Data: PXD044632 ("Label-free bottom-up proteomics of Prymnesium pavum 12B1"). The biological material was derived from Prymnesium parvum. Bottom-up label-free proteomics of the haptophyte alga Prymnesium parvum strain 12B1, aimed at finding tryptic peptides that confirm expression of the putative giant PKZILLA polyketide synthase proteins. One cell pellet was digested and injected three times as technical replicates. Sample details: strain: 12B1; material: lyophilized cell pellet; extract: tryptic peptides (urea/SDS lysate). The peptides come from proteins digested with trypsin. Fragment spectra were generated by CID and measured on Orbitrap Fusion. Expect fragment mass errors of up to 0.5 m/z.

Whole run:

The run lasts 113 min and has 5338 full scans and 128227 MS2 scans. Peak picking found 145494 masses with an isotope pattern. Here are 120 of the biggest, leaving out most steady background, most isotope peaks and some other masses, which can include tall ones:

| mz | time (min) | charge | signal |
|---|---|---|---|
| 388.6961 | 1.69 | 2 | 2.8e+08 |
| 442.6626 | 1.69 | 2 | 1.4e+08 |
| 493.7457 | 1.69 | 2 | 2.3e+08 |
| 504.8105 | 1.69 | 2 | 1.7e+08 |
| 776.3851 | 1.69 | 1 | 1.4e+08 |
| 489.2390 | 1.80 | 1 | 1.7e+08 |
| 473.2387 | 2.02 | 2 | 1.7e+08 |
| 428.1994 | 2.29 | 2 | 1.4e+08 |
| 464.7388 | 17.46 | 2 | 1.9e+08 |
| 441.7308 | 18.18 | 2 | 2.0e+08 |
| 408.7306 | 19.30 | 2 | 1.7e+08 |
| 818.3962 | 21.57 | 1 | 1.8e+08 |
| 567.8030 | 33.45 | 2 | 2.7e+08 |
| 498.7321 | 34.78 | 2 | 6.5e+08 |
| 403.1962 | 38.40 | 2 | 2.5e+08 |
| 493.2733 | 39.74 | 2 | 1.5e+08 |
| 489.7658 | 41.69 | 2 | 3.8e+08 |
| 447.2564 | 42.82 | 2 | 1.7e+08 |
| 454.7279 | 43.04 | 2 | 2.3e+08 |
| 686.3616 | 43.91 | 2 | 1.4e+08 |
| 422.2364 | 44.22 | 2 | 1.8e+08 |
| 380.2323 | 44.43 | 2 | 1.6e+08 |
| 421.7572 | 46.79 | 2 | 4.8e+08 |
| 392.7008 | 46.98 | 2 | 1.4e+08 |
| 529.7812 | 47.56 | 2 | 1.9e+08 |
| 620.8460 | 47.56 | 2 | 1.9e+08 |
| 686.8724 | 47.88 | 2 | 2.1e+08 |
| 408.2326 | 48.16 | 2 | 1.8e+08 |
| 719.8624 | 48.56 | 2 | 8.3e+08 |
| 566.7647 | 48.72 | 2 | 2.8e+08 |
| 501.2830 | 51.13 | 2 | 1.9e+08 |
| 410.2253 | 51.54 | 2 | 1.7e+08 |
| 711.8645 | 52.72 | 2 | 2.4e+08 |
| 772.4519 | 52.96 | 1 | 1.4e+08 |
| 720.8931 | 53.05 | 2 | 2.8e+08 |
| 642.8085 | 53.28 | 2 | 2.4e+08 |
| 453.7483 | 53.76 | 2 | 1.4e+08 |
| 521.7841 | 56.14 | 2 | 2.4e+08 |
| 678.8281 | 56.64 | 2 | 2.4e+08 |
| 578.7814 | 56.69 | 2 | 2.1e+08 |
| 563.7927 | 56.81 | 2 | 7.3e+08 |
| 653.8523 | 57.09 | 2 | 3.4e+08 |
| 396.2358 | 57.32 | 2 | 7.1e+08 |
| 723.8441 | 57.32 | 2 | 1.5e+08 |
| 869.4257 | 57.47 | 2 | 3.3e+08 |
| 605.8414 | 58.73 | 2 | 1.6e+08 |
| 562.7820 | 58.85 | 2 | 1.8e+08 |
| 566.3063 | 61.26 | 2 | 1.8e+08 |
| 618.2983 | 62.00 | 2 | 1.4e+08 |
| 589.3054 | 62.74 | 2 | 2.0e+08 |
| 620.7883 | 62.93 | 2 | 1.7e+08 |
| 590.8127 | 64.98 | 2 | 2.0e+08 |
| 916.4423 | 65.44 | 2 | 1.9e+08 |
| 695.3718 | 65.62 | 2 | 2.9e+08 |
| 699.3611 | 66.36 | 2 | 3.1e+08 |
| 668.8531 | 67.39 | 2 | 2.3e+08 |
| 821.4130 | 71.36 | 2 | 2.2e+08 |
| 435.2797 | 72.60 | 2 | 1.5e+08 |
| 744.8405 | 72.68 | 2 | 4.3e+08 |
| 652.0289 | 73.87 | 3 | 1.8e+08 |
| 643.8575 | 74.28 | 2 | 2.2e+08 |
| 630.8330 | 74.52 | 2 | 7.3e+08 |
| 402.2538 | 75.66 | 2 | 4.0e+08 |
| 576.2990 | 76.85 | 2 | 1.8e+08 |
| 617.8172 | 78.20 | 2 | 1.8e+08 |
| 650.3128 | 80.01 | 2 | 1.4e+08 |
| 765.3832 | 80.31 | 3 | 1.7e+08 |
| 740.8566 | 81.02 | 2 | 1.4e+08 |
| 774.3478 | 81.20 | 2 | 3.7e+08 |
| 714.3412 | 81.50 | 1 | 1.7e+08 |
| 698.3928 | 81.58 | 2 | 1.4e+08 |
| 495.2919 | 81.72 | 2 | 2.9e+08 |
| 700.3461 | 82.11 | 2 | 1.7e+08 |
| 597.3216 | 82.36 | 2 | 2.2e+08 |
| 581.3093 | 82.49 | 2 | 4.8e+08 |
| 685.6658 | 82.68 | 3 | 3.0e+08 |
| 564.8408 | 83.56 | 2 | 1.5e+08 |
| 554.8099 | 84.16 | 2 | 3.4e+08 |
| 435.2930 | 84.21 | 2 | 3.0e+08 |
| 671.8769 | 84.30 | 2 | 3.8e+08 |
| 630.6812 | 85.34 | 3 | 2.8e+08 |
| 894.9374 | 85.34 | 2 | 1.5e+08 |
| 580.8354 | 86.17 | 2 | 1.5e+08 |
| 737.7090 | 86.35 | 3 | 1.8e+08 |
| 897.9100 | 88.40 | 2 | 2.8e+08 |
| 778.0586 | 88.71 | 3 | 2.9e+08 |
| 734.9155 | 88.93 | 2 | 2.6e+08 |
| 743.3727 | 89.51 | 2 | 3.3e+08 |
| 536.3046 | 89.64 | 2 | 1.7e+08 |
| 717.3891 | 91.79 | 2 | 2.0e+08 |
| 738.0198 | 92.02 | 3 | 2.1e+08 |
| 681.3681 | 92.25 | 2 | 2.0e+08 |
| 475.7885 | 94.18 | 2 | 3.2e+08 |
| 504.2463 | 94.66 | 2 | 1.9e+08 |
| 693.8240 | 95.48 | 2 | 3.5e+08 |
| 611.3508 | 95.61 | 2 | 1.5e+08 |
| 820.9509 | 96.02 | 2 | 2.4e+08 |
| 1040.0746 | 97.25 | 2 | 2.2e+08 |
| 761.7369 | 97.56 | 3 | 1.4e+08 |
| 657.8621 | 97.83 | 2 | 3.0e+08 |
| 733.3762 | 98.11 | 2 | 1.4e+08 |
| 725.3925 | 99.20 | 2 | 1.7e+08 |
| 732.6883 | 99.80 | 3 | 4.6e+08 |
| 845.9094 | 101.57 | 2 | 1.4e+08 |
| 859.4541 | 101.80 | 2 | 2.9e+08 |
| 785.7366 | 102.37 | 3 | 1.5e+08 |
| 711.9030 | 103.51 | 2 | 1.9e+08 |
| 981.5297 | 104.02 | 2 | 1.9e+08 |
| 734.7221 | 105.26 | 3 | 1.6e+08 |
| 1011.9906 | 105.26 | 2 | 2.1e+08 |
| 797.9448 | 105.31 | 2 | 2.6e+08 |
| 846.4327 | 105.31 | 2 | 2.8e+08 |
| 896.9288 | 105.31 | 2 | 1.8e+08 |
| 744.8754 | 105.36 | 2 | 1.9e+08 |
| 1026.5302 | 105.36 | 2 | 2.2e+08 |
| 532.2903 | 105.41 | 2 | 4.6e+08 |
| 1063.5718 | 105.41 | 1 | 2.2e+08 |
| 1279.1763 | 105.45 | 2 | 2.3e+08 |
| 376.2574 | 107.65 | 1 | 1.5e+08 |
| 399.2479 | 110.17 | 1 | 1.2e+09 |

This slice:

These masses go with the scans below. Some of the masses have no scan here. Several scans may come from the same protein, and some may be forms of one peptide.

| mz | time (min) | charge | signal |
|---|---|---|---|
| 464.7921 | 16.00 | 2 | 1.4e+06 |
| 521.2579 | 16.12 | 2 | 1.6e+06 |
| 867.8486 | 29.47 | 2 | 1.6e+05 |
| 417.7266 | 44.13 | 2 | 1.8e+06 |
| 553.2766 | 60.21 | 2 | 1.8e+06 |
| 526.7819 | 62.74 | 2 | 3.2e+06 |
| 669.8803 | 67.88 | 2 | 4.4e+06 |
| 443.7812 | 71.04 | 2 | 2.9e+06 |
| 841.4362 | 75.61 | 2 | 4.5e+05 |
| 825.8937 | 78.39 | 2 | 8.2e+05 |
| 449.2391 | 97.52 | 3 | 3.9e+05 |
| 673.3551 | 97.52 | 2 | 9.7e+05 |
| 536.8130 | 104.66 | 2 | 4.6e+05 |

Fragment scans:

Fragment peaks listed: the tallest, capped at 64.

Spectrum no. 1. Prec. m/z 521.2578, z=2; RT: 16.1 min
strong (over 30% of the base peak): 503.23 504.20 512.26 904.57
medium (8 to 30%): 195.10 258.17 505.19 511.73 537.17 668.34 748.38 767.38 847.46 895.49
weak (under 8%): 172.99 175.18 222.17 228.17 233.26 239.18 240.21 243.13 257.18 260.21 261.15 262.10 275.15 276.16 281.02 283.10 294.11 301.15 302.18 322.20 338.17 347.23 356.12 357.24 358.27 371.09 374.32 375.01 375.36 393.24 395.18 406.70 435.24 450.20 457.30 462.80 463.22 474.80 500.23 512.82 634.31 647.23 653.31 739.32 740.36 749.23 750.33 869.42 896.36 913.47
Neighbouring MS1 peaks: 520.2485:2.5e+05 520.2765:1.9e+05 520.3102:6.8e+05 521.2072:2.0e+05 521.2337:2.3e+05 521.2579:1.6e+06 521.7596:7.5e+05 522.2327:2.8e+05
Marked peaks: y2 at 275.15, y3 at 374.32, y5 at 634.31, y6 at 748.38, y7 at 847.46, y8 at 904.57, b2 at 195.10, b3 at 294.11, b5 at 537.17, b6 at 668.34, b7 at 767.38, b8 at 895.49, y2-18 at 257.18, y2-17 at 258.17, y3-17 at 357.24, b3-18 at 276.16, parent-18^2 at 512.26, b8+i at 896.36
Candidate sequences:
- HGVNEMVQK, almost certain, 99%
From: UMP-CMP kinase (AB1Y20_000184, A0AB34K458)

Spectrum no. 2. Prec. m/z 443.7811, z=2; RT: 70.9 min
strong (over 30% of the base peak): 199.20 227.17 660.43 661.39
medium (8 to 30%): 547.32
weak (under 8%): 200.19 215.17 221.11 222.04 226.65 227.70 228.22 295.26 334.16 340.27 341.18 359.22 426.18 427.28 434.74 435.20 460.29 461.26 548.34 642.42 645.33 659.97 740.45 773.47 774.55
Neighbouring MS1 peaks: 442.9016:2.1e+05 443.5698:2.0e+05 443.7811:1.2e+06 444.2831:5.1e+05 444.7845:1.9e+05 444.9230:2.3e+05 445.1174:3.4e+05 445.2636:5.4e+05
Marked peaks: y4 at 460.29, y5 at 547.32, y6 at 660.43, y7 at 773.47, b2 at 227.17, b3 at 340.27, b4 at 427.28, b7 at 740.45, a2 at 199.20, parent-18^2 at 434.74, y4+i at 461.26, y5+i at 548.34, y6+i at 661.39, y7+i at 774.55
Candidate sequences:
- LLLSAIEK, almost certain, 99%
From: UMP-CMP kinase (AB1Y20_000184, A0AB34K458)

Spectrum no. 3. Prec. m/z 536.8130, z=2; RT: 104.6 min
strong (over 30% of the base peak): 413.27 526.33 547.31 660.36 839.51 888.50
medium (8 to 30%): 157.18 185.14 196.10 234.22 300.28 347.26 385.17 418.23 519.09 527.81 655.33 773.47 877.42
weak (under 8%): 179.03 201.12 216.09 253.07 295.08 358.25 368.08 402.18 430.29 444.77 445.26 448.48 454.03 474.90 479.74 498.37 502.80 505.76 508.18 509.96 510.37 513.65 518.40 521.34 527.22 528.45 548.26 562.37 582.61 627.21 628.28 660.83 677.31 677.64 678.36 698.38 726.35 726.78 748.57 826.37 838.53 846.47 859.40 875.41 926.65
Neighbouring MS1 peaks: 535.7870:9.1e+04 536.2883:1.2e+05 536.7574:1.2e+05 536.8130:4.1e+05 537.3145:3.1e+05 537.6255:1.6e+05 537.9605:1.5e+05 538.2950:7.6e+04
Marked peaks: y2 at 234.22, y3 at 347.26, y4 at 418.23, y5 at 547.31, y6 at 660.36, y7 at 773.47, y8 at 888.50, y8^2 at 444.77, b2 at 185.14, b3 at 300.28, b4 at 413.27, b5 at 526.33, b6 at 655.33, b7 at 726.35, b8 at 839.51, b9 at 926.65, y2-18 at 216.09, a2 at 157.18, a4 at 385.17, a5 at 498.37, a7 at 698.38, parent-18^2 at 527.81, b5+i at 527.22, y5+i at 548.26
Candidate sequences:
- ALDLLEALSK, almost certain, 99%
From: DNA polymerase V (AB1Y20_020151, A0AB34JUA7)

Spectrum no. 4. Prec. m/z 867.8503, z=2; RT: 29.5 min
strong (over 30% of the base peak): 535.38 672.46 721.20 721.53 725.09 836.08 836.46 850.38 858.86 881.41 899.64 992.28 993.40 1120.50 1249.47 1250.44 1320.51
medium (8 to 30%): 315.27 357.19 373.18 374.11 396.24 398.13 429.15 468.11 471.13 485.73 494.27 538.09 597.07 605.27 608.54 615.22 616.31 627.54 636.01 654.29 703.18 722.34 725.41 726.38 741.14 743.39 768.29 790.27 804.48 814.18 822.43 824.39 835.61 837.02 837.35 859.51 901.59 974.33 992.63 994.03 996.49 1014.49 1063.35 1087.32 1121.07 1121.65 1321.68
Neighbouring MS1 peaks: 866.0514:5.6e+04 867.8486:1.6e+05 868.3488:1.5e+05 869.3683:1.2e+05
Marked peaks: y4 at 535.38, y6 at 721.20, y7 at 836.46, y9 at 992.28, y10 at 1063.35, y11 at 1120.50, y12 at 1249.47, y13 at 1320.51, b8 at 615.22, b9 at 672.46, b10 at 743.39, b12 at 899.64, b13 at 1014.49, y3-18 at 357.19, b7-18 at 468.11, b9-18 at 654.29, b12-18 at 881.41, b13-18 at 996.49, b10-18 or y14^2 at 725.41, parent-18^2 at 858.86, y12+i at 1250.44, y13+i at 1321.68
Candidate sequences:
- GGGGGEAEGAGVDGEC(cam)AER, almost certain, 99%
From: DNA polymerase V (AB1Y20_020151, A0AB34JUA7)

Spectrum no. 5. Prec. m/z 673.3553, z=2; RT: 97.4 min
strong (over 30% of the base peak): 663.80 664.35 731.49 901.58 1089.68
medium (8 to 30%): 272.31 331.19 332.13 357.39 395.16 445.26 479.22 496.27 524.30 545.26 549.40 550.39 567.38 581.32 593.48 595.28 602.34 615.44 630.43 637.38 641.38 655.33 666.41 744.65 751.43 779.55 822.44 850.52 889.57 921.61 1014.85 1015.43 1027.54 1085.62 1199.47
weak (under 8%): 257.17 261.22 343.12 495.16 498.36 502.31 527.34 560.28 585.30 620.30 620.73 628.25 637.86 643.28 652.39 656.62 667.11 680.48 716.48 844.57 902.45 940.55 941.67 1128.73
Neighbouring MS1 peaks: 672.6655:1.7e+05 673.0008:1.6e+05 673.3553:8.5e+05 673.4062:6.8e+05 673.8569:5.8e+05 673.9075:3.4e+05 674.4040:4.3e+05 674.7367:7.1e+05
Marked peaks: y3 at 395.16, y4 at 524.30, y5 at 595.28, y6 at 666.41, y7 at 779.55, y8 at 850.52, y9 at 921.61, y11 at 1089.68, y11^2 at 545.26, y12^2 at 602.34, y13^2 at 637.86, b3 at 257.17, b6 at 496.27, b7 at 567.38, b8 at 680.48, b9 at 751.43, b10 at 822.44, y12-18^2 at 593.48, b6-17 at 479.22, b7-18 at 549.40, a8 at 652.39, parent-18^2 at 664.35
Candidate sequences:
- AANPAAALAAEFTK, almost certain, 99%
From: UMP-CMP kinase (AB1Y20_000184, A0AB34K458)

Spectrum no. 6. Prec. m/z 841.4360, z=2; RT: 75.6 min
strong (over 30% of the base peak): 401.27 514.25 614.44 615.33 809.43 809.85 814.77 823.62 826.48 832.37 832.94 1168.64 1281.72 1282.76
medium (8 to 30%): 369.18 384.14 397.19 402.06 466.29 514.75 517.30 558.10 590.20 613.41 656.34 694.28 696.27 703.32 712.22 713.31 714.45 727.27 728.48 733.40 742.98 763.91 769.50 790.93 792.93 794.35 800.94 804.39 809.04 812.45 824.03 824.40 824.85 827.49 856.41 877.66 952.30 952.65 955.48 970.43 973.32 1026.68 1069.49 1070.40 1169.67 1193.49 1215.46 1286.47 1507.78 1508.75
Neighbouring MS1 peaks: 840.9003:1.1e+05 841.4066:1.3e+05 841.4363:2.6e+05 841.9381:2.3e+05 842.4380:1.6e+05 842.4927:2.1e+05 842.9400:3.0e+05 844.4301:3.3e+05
Marked peaks: y3 at 401.27, y4 at 514.25, y5 at 613.41, y7 at 769.50, y8 at 826.48, y9 at 955.48, y10 at 1026.68, b7 at 656.34, b8 at 727.27, b9 at 856.41, b11 at 970.43, b12 at 1069.49, b13 at 1168.64, b14 at 1281.72, b16 at 1507.78, y8-17 at 809.43, y15-17 at 1508.75, parent-18^2 at 832.37, y8+i at 827.49, b12+i at 1070.40, b13+i at 1169.67, b14+i at 1282.76
Candidate sequences:
- VGEVAEAAEGGVVLPER, almost certain, 99%
From: DNA polymerase V (AB1Y20_020151, A0AB34JUA7)

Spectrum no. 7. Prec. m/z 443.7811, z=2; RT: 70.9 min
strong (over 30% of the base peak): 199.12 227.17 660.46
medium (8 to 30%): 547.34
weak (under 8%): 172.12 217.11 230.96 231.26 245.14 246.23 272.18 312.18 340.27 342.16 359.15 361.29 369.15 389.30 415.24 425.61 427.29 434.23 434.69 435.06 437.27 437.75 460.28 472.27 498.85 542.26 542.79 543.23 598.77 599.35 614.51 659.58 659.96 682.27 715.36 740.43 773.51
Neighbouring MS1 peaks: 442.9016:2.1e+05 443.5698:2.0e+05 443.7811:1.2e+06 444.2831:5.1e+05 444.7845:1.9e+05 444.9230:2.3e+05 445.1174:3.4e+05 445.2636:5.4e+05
The same precursor as scan 2 and at about the same time. Shared peaks include scan 2's b2, b3, y4, y5, y6 and y7.
Marked peaks: y4 at 460.28, y5 at 547.34, y6 at 660.46, y7 at 773.51, b2 at 227.17, b3 at 340.27, a2 at 199.12, a3 at 312.18
Candidate sequences:
- LLLSAIEK, almost certain, 99%
From: UMP-CMP kinase (AB1Y20_000184, A0AB34K458)

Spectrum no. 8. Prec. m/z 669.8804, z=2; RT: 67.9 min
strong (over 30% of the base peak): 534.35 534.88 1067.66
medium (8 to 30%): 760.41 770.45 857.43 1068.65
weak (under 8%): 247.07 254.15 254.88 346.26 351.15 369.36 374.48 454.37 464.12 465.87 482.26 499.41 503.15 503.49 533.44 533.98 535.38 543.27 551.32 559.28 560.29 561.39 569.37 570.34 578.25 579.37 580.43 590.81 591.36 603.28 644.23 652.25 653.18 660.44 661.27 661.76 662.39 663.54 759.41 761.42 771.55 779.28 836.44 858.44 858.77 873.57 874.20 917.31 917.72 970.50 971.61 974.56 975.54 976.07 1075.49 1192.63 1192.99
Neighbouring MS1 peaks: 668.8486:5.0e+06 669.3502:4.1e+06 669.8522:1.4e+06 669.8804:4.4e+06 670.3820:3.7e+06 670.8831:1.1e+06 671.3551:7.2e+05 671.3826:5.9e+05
Marked peaks: y7 at 770.45, y8 at 857.43, y9 at 970.50, y10 at 1067.66, y10^2 at 534.35, y11^2 at 590.81, b4 at 369.36, b5 at 482.26, b6 at 569.37, b9 at 836.44, b12 at 1192.63, b3-18 at 254.15, b6-18 at 551.32, y7+i at 771.55, y8+i at 858.44, y9+i at 971.61, y10+i at 1068.65
Candidate sequences:
- ASIPISPVAEQVK, almost certain, 99%
From: Uncharacterized protein (AB1Y20_012784, A0AB34IME5)

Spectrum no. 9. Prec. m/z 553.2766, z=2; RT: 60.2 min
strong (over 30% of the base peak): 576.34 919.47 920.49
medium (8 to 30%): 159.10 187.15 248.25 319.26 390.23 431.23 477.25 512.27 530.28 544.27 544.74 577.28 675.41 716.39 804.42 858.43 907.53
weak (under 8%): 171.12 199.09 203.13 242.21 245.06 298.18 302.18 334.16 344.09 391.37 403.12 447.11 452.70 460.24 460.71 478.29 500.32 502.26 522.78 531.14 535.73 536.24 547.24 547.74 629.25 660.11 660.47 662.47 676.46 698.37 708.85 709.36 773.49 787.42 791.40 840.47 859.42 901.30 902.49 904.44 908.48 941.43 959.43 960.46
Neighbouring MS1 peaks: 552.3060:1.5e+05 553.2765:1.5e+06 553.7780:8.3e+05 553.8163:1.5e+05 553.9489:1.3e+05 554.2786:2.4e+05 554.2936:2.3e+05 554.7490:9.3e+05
Marked peaks: y2 at 248.25, y3 at 319.26, y4 at 390.23, y5 at 576.34, y6 at 675.41, y7 at 804.42, y8 at 919.47, y8^2 at 460.24, b2 at 187.15, b4 at 431.23, b5 at 530.28, b6 at 716.39, b8 at 858.43, b9 at 959.43, y8-17 at 902.49, b5-18 at 512.27, b6-18 at 698.37, b8-18 at 840.47, b9-18 at 941.43, a5 at 502.26, parent-18^2 at 544.27, y4+i at 391.37, b5+i at 531.14, y5+i at 577.28, y6+i at 676.46, b8+i at 859.42, y8+i at 920.49, b9+i at 960.46
Candidate sequences:
- SVDEVWAATK, almost certain, 99%
From: UMP-CMP kinase (AB1Y20_000184, A0AB34K458)

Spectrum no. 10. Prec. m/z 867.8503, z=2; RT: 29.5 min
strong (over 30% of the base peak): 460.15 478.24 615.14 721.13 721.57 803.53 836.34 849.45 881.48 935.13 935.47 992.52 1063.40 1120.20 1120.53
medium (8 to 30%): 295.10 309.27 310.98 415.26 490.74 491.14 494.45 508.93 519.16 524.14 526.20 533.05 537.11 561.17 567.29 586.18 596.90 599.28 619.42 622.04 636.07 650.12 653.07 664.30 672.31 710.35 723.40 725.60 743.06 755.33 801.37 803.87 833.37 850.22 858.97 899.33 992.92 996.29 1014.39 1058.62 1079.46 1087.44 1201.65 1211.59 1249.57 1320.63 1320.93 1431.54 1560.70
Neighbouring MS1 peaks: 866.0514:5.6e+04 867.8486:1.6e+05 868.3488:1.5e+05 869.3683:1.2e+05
The same precursor as scan 4 and at about the same time. Recurring here: scan 4's b13, y6, y7, y9, y10, y11, y12 and y13.
Marked peaks: y5 at 664.30, y6 at 721.13, y7 at 836.34, y8 at 935.47, y9 at 992.52, y10 at 1063.40, y11 at 1120.53, y12 at 1249.57, y13 at 1320.63, y14^2 at 725.60, b6 at 415.26, b8 at 615.14, b9 at 672.31, b12 at 899.33, b13 at 1014.39, b17 at 1431.54, b18 at 1560.70, b12-18 at 881.48, b13-18 at 996.29, parent-18^2 at 858.97
Candidate sequences:
- GGGGGEAEGAGVDGEC(cam)AER, almost certain, 99%
From: DNA polymerase V (AB1Y20_020151, A0AB34JUA7)

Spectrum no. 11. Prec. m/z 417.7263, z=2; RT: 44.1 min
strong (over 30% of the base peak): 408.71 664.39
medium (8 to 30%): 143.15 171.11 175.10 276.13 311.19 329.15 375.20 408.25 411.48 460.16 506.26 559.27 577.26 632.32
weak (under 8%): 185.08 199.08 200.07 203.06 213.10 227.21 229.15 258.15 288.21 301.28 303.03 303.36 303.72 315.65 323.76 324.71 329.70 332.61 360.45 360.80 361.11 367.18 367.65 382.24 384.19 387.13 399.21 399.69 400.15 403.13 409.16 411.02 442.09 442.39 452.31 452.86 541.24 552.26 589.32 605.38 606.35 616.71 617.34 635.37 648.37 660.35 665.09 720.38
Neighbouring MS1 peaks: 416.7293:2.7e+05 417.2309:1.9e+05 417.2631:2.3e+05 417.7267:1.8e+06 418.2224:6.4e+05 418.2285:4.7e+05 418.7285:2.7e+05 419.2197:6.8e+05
Marked peaks: y1 at 175.10, y2 at 276.13, y3 at 375.20, y4 at 506.26, y5 at 577.26, y6 at 664.39, y6^2 at 332.61, b2 at 171.11, b4 at 329.15, b5 at 460.16, b6 at 559.27, b7 at 660.35, b4-18 at 311.19, a2 at 143.15, a7 at 632.32, parent-18^2 at 408.71
Candidate sequences:
- GLSAMVTR, almost certain, 99%
From: 30S ribosomal protein S15 (AB1Y20_003748, A0AB34J4R7)

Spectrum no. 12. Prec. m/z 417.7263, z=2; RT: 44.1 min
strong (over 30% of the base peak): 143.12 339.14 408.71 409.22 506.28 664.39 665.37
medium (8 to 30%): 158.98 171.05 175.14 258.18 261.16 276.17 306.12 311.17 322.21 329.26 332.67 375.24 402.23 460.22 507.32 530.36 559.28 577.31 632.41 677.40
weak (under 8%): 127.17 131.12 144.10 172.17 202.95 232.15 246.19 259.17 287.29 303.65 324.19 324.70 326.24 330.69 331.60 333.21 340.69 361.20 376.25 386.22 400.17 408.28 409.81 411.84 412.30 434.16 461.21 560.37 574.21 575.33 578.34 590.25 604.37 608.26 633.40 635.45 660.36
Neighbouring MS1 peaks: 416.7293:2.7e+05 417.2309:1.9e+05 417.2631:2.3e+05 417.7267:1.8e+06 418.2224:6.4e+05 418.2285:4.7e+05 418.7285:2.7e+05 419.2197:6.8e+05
The same precursor as scan 11 and at about the same time. The peaks in common include scan 11's b7, y1, y2, y3, y4, y5, y6 and y6^2.
Marked peaks: y1 at 175.14, y2 at 276.17, y3 at 375.24, y4 at 506.28, y5 at 577.31, y6 at 664.39, y6^2 at 332.67, b2 at 171.05, b3 at 258.18, b4 at 329.26, b5 at 460.22, b6 at 559.28, b7 at 660.36, b4-18 at 311.17, a2 at 143.12, parent-18^2 at 408.71, y3+i at 376.25, b5+i at 461.21, y4+i at 507.32, y5+i at 578.34, y6+i at 665.37
Candidate sequences:
- GLSAMVTR, almost certain, 99%
From: 30S ribosomal protein S15 (AB1Y20_003748, A0AB34J4R7)

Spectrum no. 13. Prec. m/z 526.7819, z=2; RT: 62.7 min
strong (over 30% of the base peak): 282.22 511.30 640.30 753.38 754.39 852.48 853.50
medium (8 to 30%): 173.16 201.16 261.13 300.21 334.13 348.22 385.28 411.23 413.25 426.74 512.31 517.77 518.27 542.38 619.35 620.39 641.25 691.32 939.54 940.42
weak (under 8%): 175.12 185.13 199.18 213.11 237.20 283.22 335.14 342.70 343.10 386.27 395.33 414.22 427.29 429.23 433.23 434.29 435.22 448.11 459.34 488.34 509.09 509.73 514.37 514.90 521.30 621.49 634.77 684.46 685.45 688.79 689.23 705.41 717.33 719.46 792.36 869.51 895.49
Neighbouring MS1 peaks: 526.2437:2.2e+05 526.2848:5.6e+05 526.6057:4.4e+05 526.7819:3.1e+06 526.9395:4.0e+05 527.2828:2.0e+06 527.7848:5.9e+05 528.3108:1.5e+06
Marked peaks: y3 at 261.13, y4 at 348.22, y5 at 511.30, y6 at 640.30, y7 at 753.38, y8 at 852.48, y8^2 at 426.74, y9 at 939.54, b2 at 201.16, b3 at 300.21, b4 at 413.25, b5 at 542.38, b6 at 705.41, b7 at 792.36, b3-18 at 282.22, b4-18 at 395.33, a2 at 173.16, a4 at 385.28, a5 at 514.37, parent-18^2 at 517.77, b4+i at 414.22, y5+i at 512.31, y6+i at 641.25, y7+i at 754.39, y8+i at 853.50, y9+i at 940.42
Candidate sequences:
- LSVLEYSGGK, almost certain, 99%
From: Uncharacterized protein (AB1Y20_012784, A0AB34IME5)

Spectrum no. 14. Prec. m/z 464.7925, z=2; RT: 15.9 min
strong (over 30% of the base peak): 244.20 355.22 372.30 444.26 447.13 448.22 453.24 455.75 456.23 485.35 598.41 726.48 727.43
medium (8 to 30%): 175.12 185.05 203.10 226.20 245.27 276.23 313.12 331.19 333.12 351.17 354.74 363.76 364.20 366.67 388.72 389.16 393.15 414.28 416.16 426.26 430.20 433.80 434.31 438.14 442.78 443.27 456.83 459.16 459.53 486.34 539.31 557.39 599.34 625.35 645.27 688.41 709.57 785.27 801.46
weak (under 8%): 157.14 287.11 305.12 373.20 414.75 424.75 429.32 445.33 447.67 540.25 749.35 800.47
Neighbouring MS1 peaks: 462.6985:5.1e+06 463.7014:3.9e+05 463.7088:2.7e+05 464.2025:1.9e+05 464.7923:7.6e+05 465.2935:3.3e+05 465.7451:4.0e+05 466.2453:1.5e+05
Marked peaks: y2 at 244.20, y3 at 372.30, y4 at 485.35, y5 at 598.41, y6 at 726.48, y6^2 at 363.76, y7^2 at 414.28, b2 at 203.10, b3 at 331.19, b4 at 444.26, b5 at 557.39, y2-18 at 226.20, b2-18 at 185.05, b3-18 at 313.12, b4-18 at 426.26, b5-18 at 539.31, a2 at 175.12, parent-18^2 at 455.75, y3+i at 373.20, b4+i at 445.33, y4+i at 486.34, y5+i at 599.34, y6+i at 727.43
Candidate sequences:
- TTQLLKPK, almost certain, 99%
From: 30S ribosomal protein S15 (AB1Y20_003748, A0AB34J4R7)

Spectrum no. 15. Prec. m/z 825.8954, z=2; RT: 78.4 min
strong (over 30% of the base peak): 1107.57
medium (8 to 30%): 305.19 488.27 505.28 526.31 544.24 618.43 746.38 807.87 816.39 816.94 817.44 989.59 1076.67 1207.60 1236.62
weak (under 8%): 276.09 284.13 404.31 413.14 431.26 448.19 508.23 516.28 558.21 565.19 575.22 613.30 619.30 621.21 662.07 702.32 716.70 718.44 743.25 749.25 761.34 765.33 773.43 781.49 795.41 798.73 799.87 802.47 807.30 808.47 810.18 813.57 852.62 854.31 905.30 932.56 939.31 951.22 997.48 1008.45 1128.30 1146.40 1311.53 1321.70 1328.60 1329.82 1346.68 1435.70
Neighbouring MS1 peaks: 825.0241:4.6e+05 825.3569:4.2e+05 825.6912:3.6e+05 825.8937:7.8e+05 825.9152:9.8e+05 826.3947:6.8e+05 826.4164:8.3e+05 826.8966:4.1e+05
Marked peaks: y3 at 305.19, y4 at 404.31, y5 at 505.28, y6 at 618.43, y7 at 746.38, y8 at 932.56, y9 at 989.59, y10 at 1076.67, y11 at 1207.60, y12 at 1321.70, y13 at 1435.70, y13^2 at 718.44, b5 at 575.22, b8 at 905.30, b10 at 1146.40, b12 at 1346.68, y5-17 at 488.27, b5-17 at 558.21, b7-17 at 702.32, b12-18 at 1328.60, parent-18^2 at 816.94
Candidate sequences:
- NTNNMSGWQLTVGTK, almost certain, 99%
From: UMP-CMP kinase (AB1Y20_000184, A0AB34K458)

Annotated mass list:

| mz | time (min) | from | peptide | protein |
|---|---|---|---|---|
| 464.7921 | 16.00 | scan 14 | TTQLLKPK | 30S ribosomal protein S15 (A0AB34J4R7) |
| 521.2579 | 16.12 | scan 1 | HGVNEMVQK | UMP-CMP kinase (A0AB34K458) |
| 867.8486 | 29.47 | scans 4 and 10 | GGGGGEAEGAGVDGEC(cam)AER | DNA polymerase V (A0AB34JUA7) |
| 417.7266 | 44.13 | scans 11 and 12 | GLSAMVTR | 30S ribosomal protein S15 (A0AB34J4R7) |
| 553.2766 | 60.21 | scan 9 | SVDEVWAATK | UMP-CMP kinase (A0AB34K458) |
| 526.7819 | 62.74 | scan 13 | LSVLEYSGGK | Uncharacterized protein (A0AB34IME5) |
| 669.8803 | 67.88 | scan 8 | ASIPISPVAEQVK | Uncharacterized protein (A0AB34IME5) |
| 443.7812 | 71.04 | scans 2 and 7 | LLLSAIEK | UMP-CMP kinase (A0AB34K458) |
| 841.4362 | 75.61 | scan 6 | VGEVAEAAEGGVVLPER | DNA polymerase V (A0AB34JUA7) |
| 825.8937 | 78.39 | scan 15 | NTNNMSGWQLTVGTK | UMP-CMP kinase (A0AB34K458) |
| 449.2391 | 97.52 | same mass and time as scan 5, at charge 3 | AANPAAALAAEFTK | UMP-CMP kinase (A0AB34K458) |
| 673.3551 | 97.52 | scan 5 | AANPAAALAAEFTK | UMP-CMP kinase (A0AB34K458) |
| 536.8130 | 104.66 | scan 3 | ALDLLEALSK | DNA polymerase V (A0AB34JUA7) |

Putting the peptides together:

- Scans 1, 2, 5, 7, 9 and 15: 5 peptides of UMP-CMP kinase (AB1Y20_000184, A0AB34K458). These scans cover residues 12-20, 30-43, 175-182, 196-210 and 279-288 of its 301 residues.
- Scans 3, 4, 6 and 10: 3 peptides of DNA polymerase V (AB1Y20_020151, A0AB34JUA7). These scans cover residues 552-568, 924-933 and 1054-1072 of its 1265 residues.
- Scans 8 and 13: 2 peptides of Uncharacterized protein (AB1Y20_012784, A0AB34IME5). These scans cover residues 41-63 of its 135 residues.
- Scans 11, 12 and 14: 2 peptides of 30S ribosomal protein S15 (AB1Y20_003748, A0AB34J4R7). These scans cover residues 164-171 and 198-205 of its 214 residues.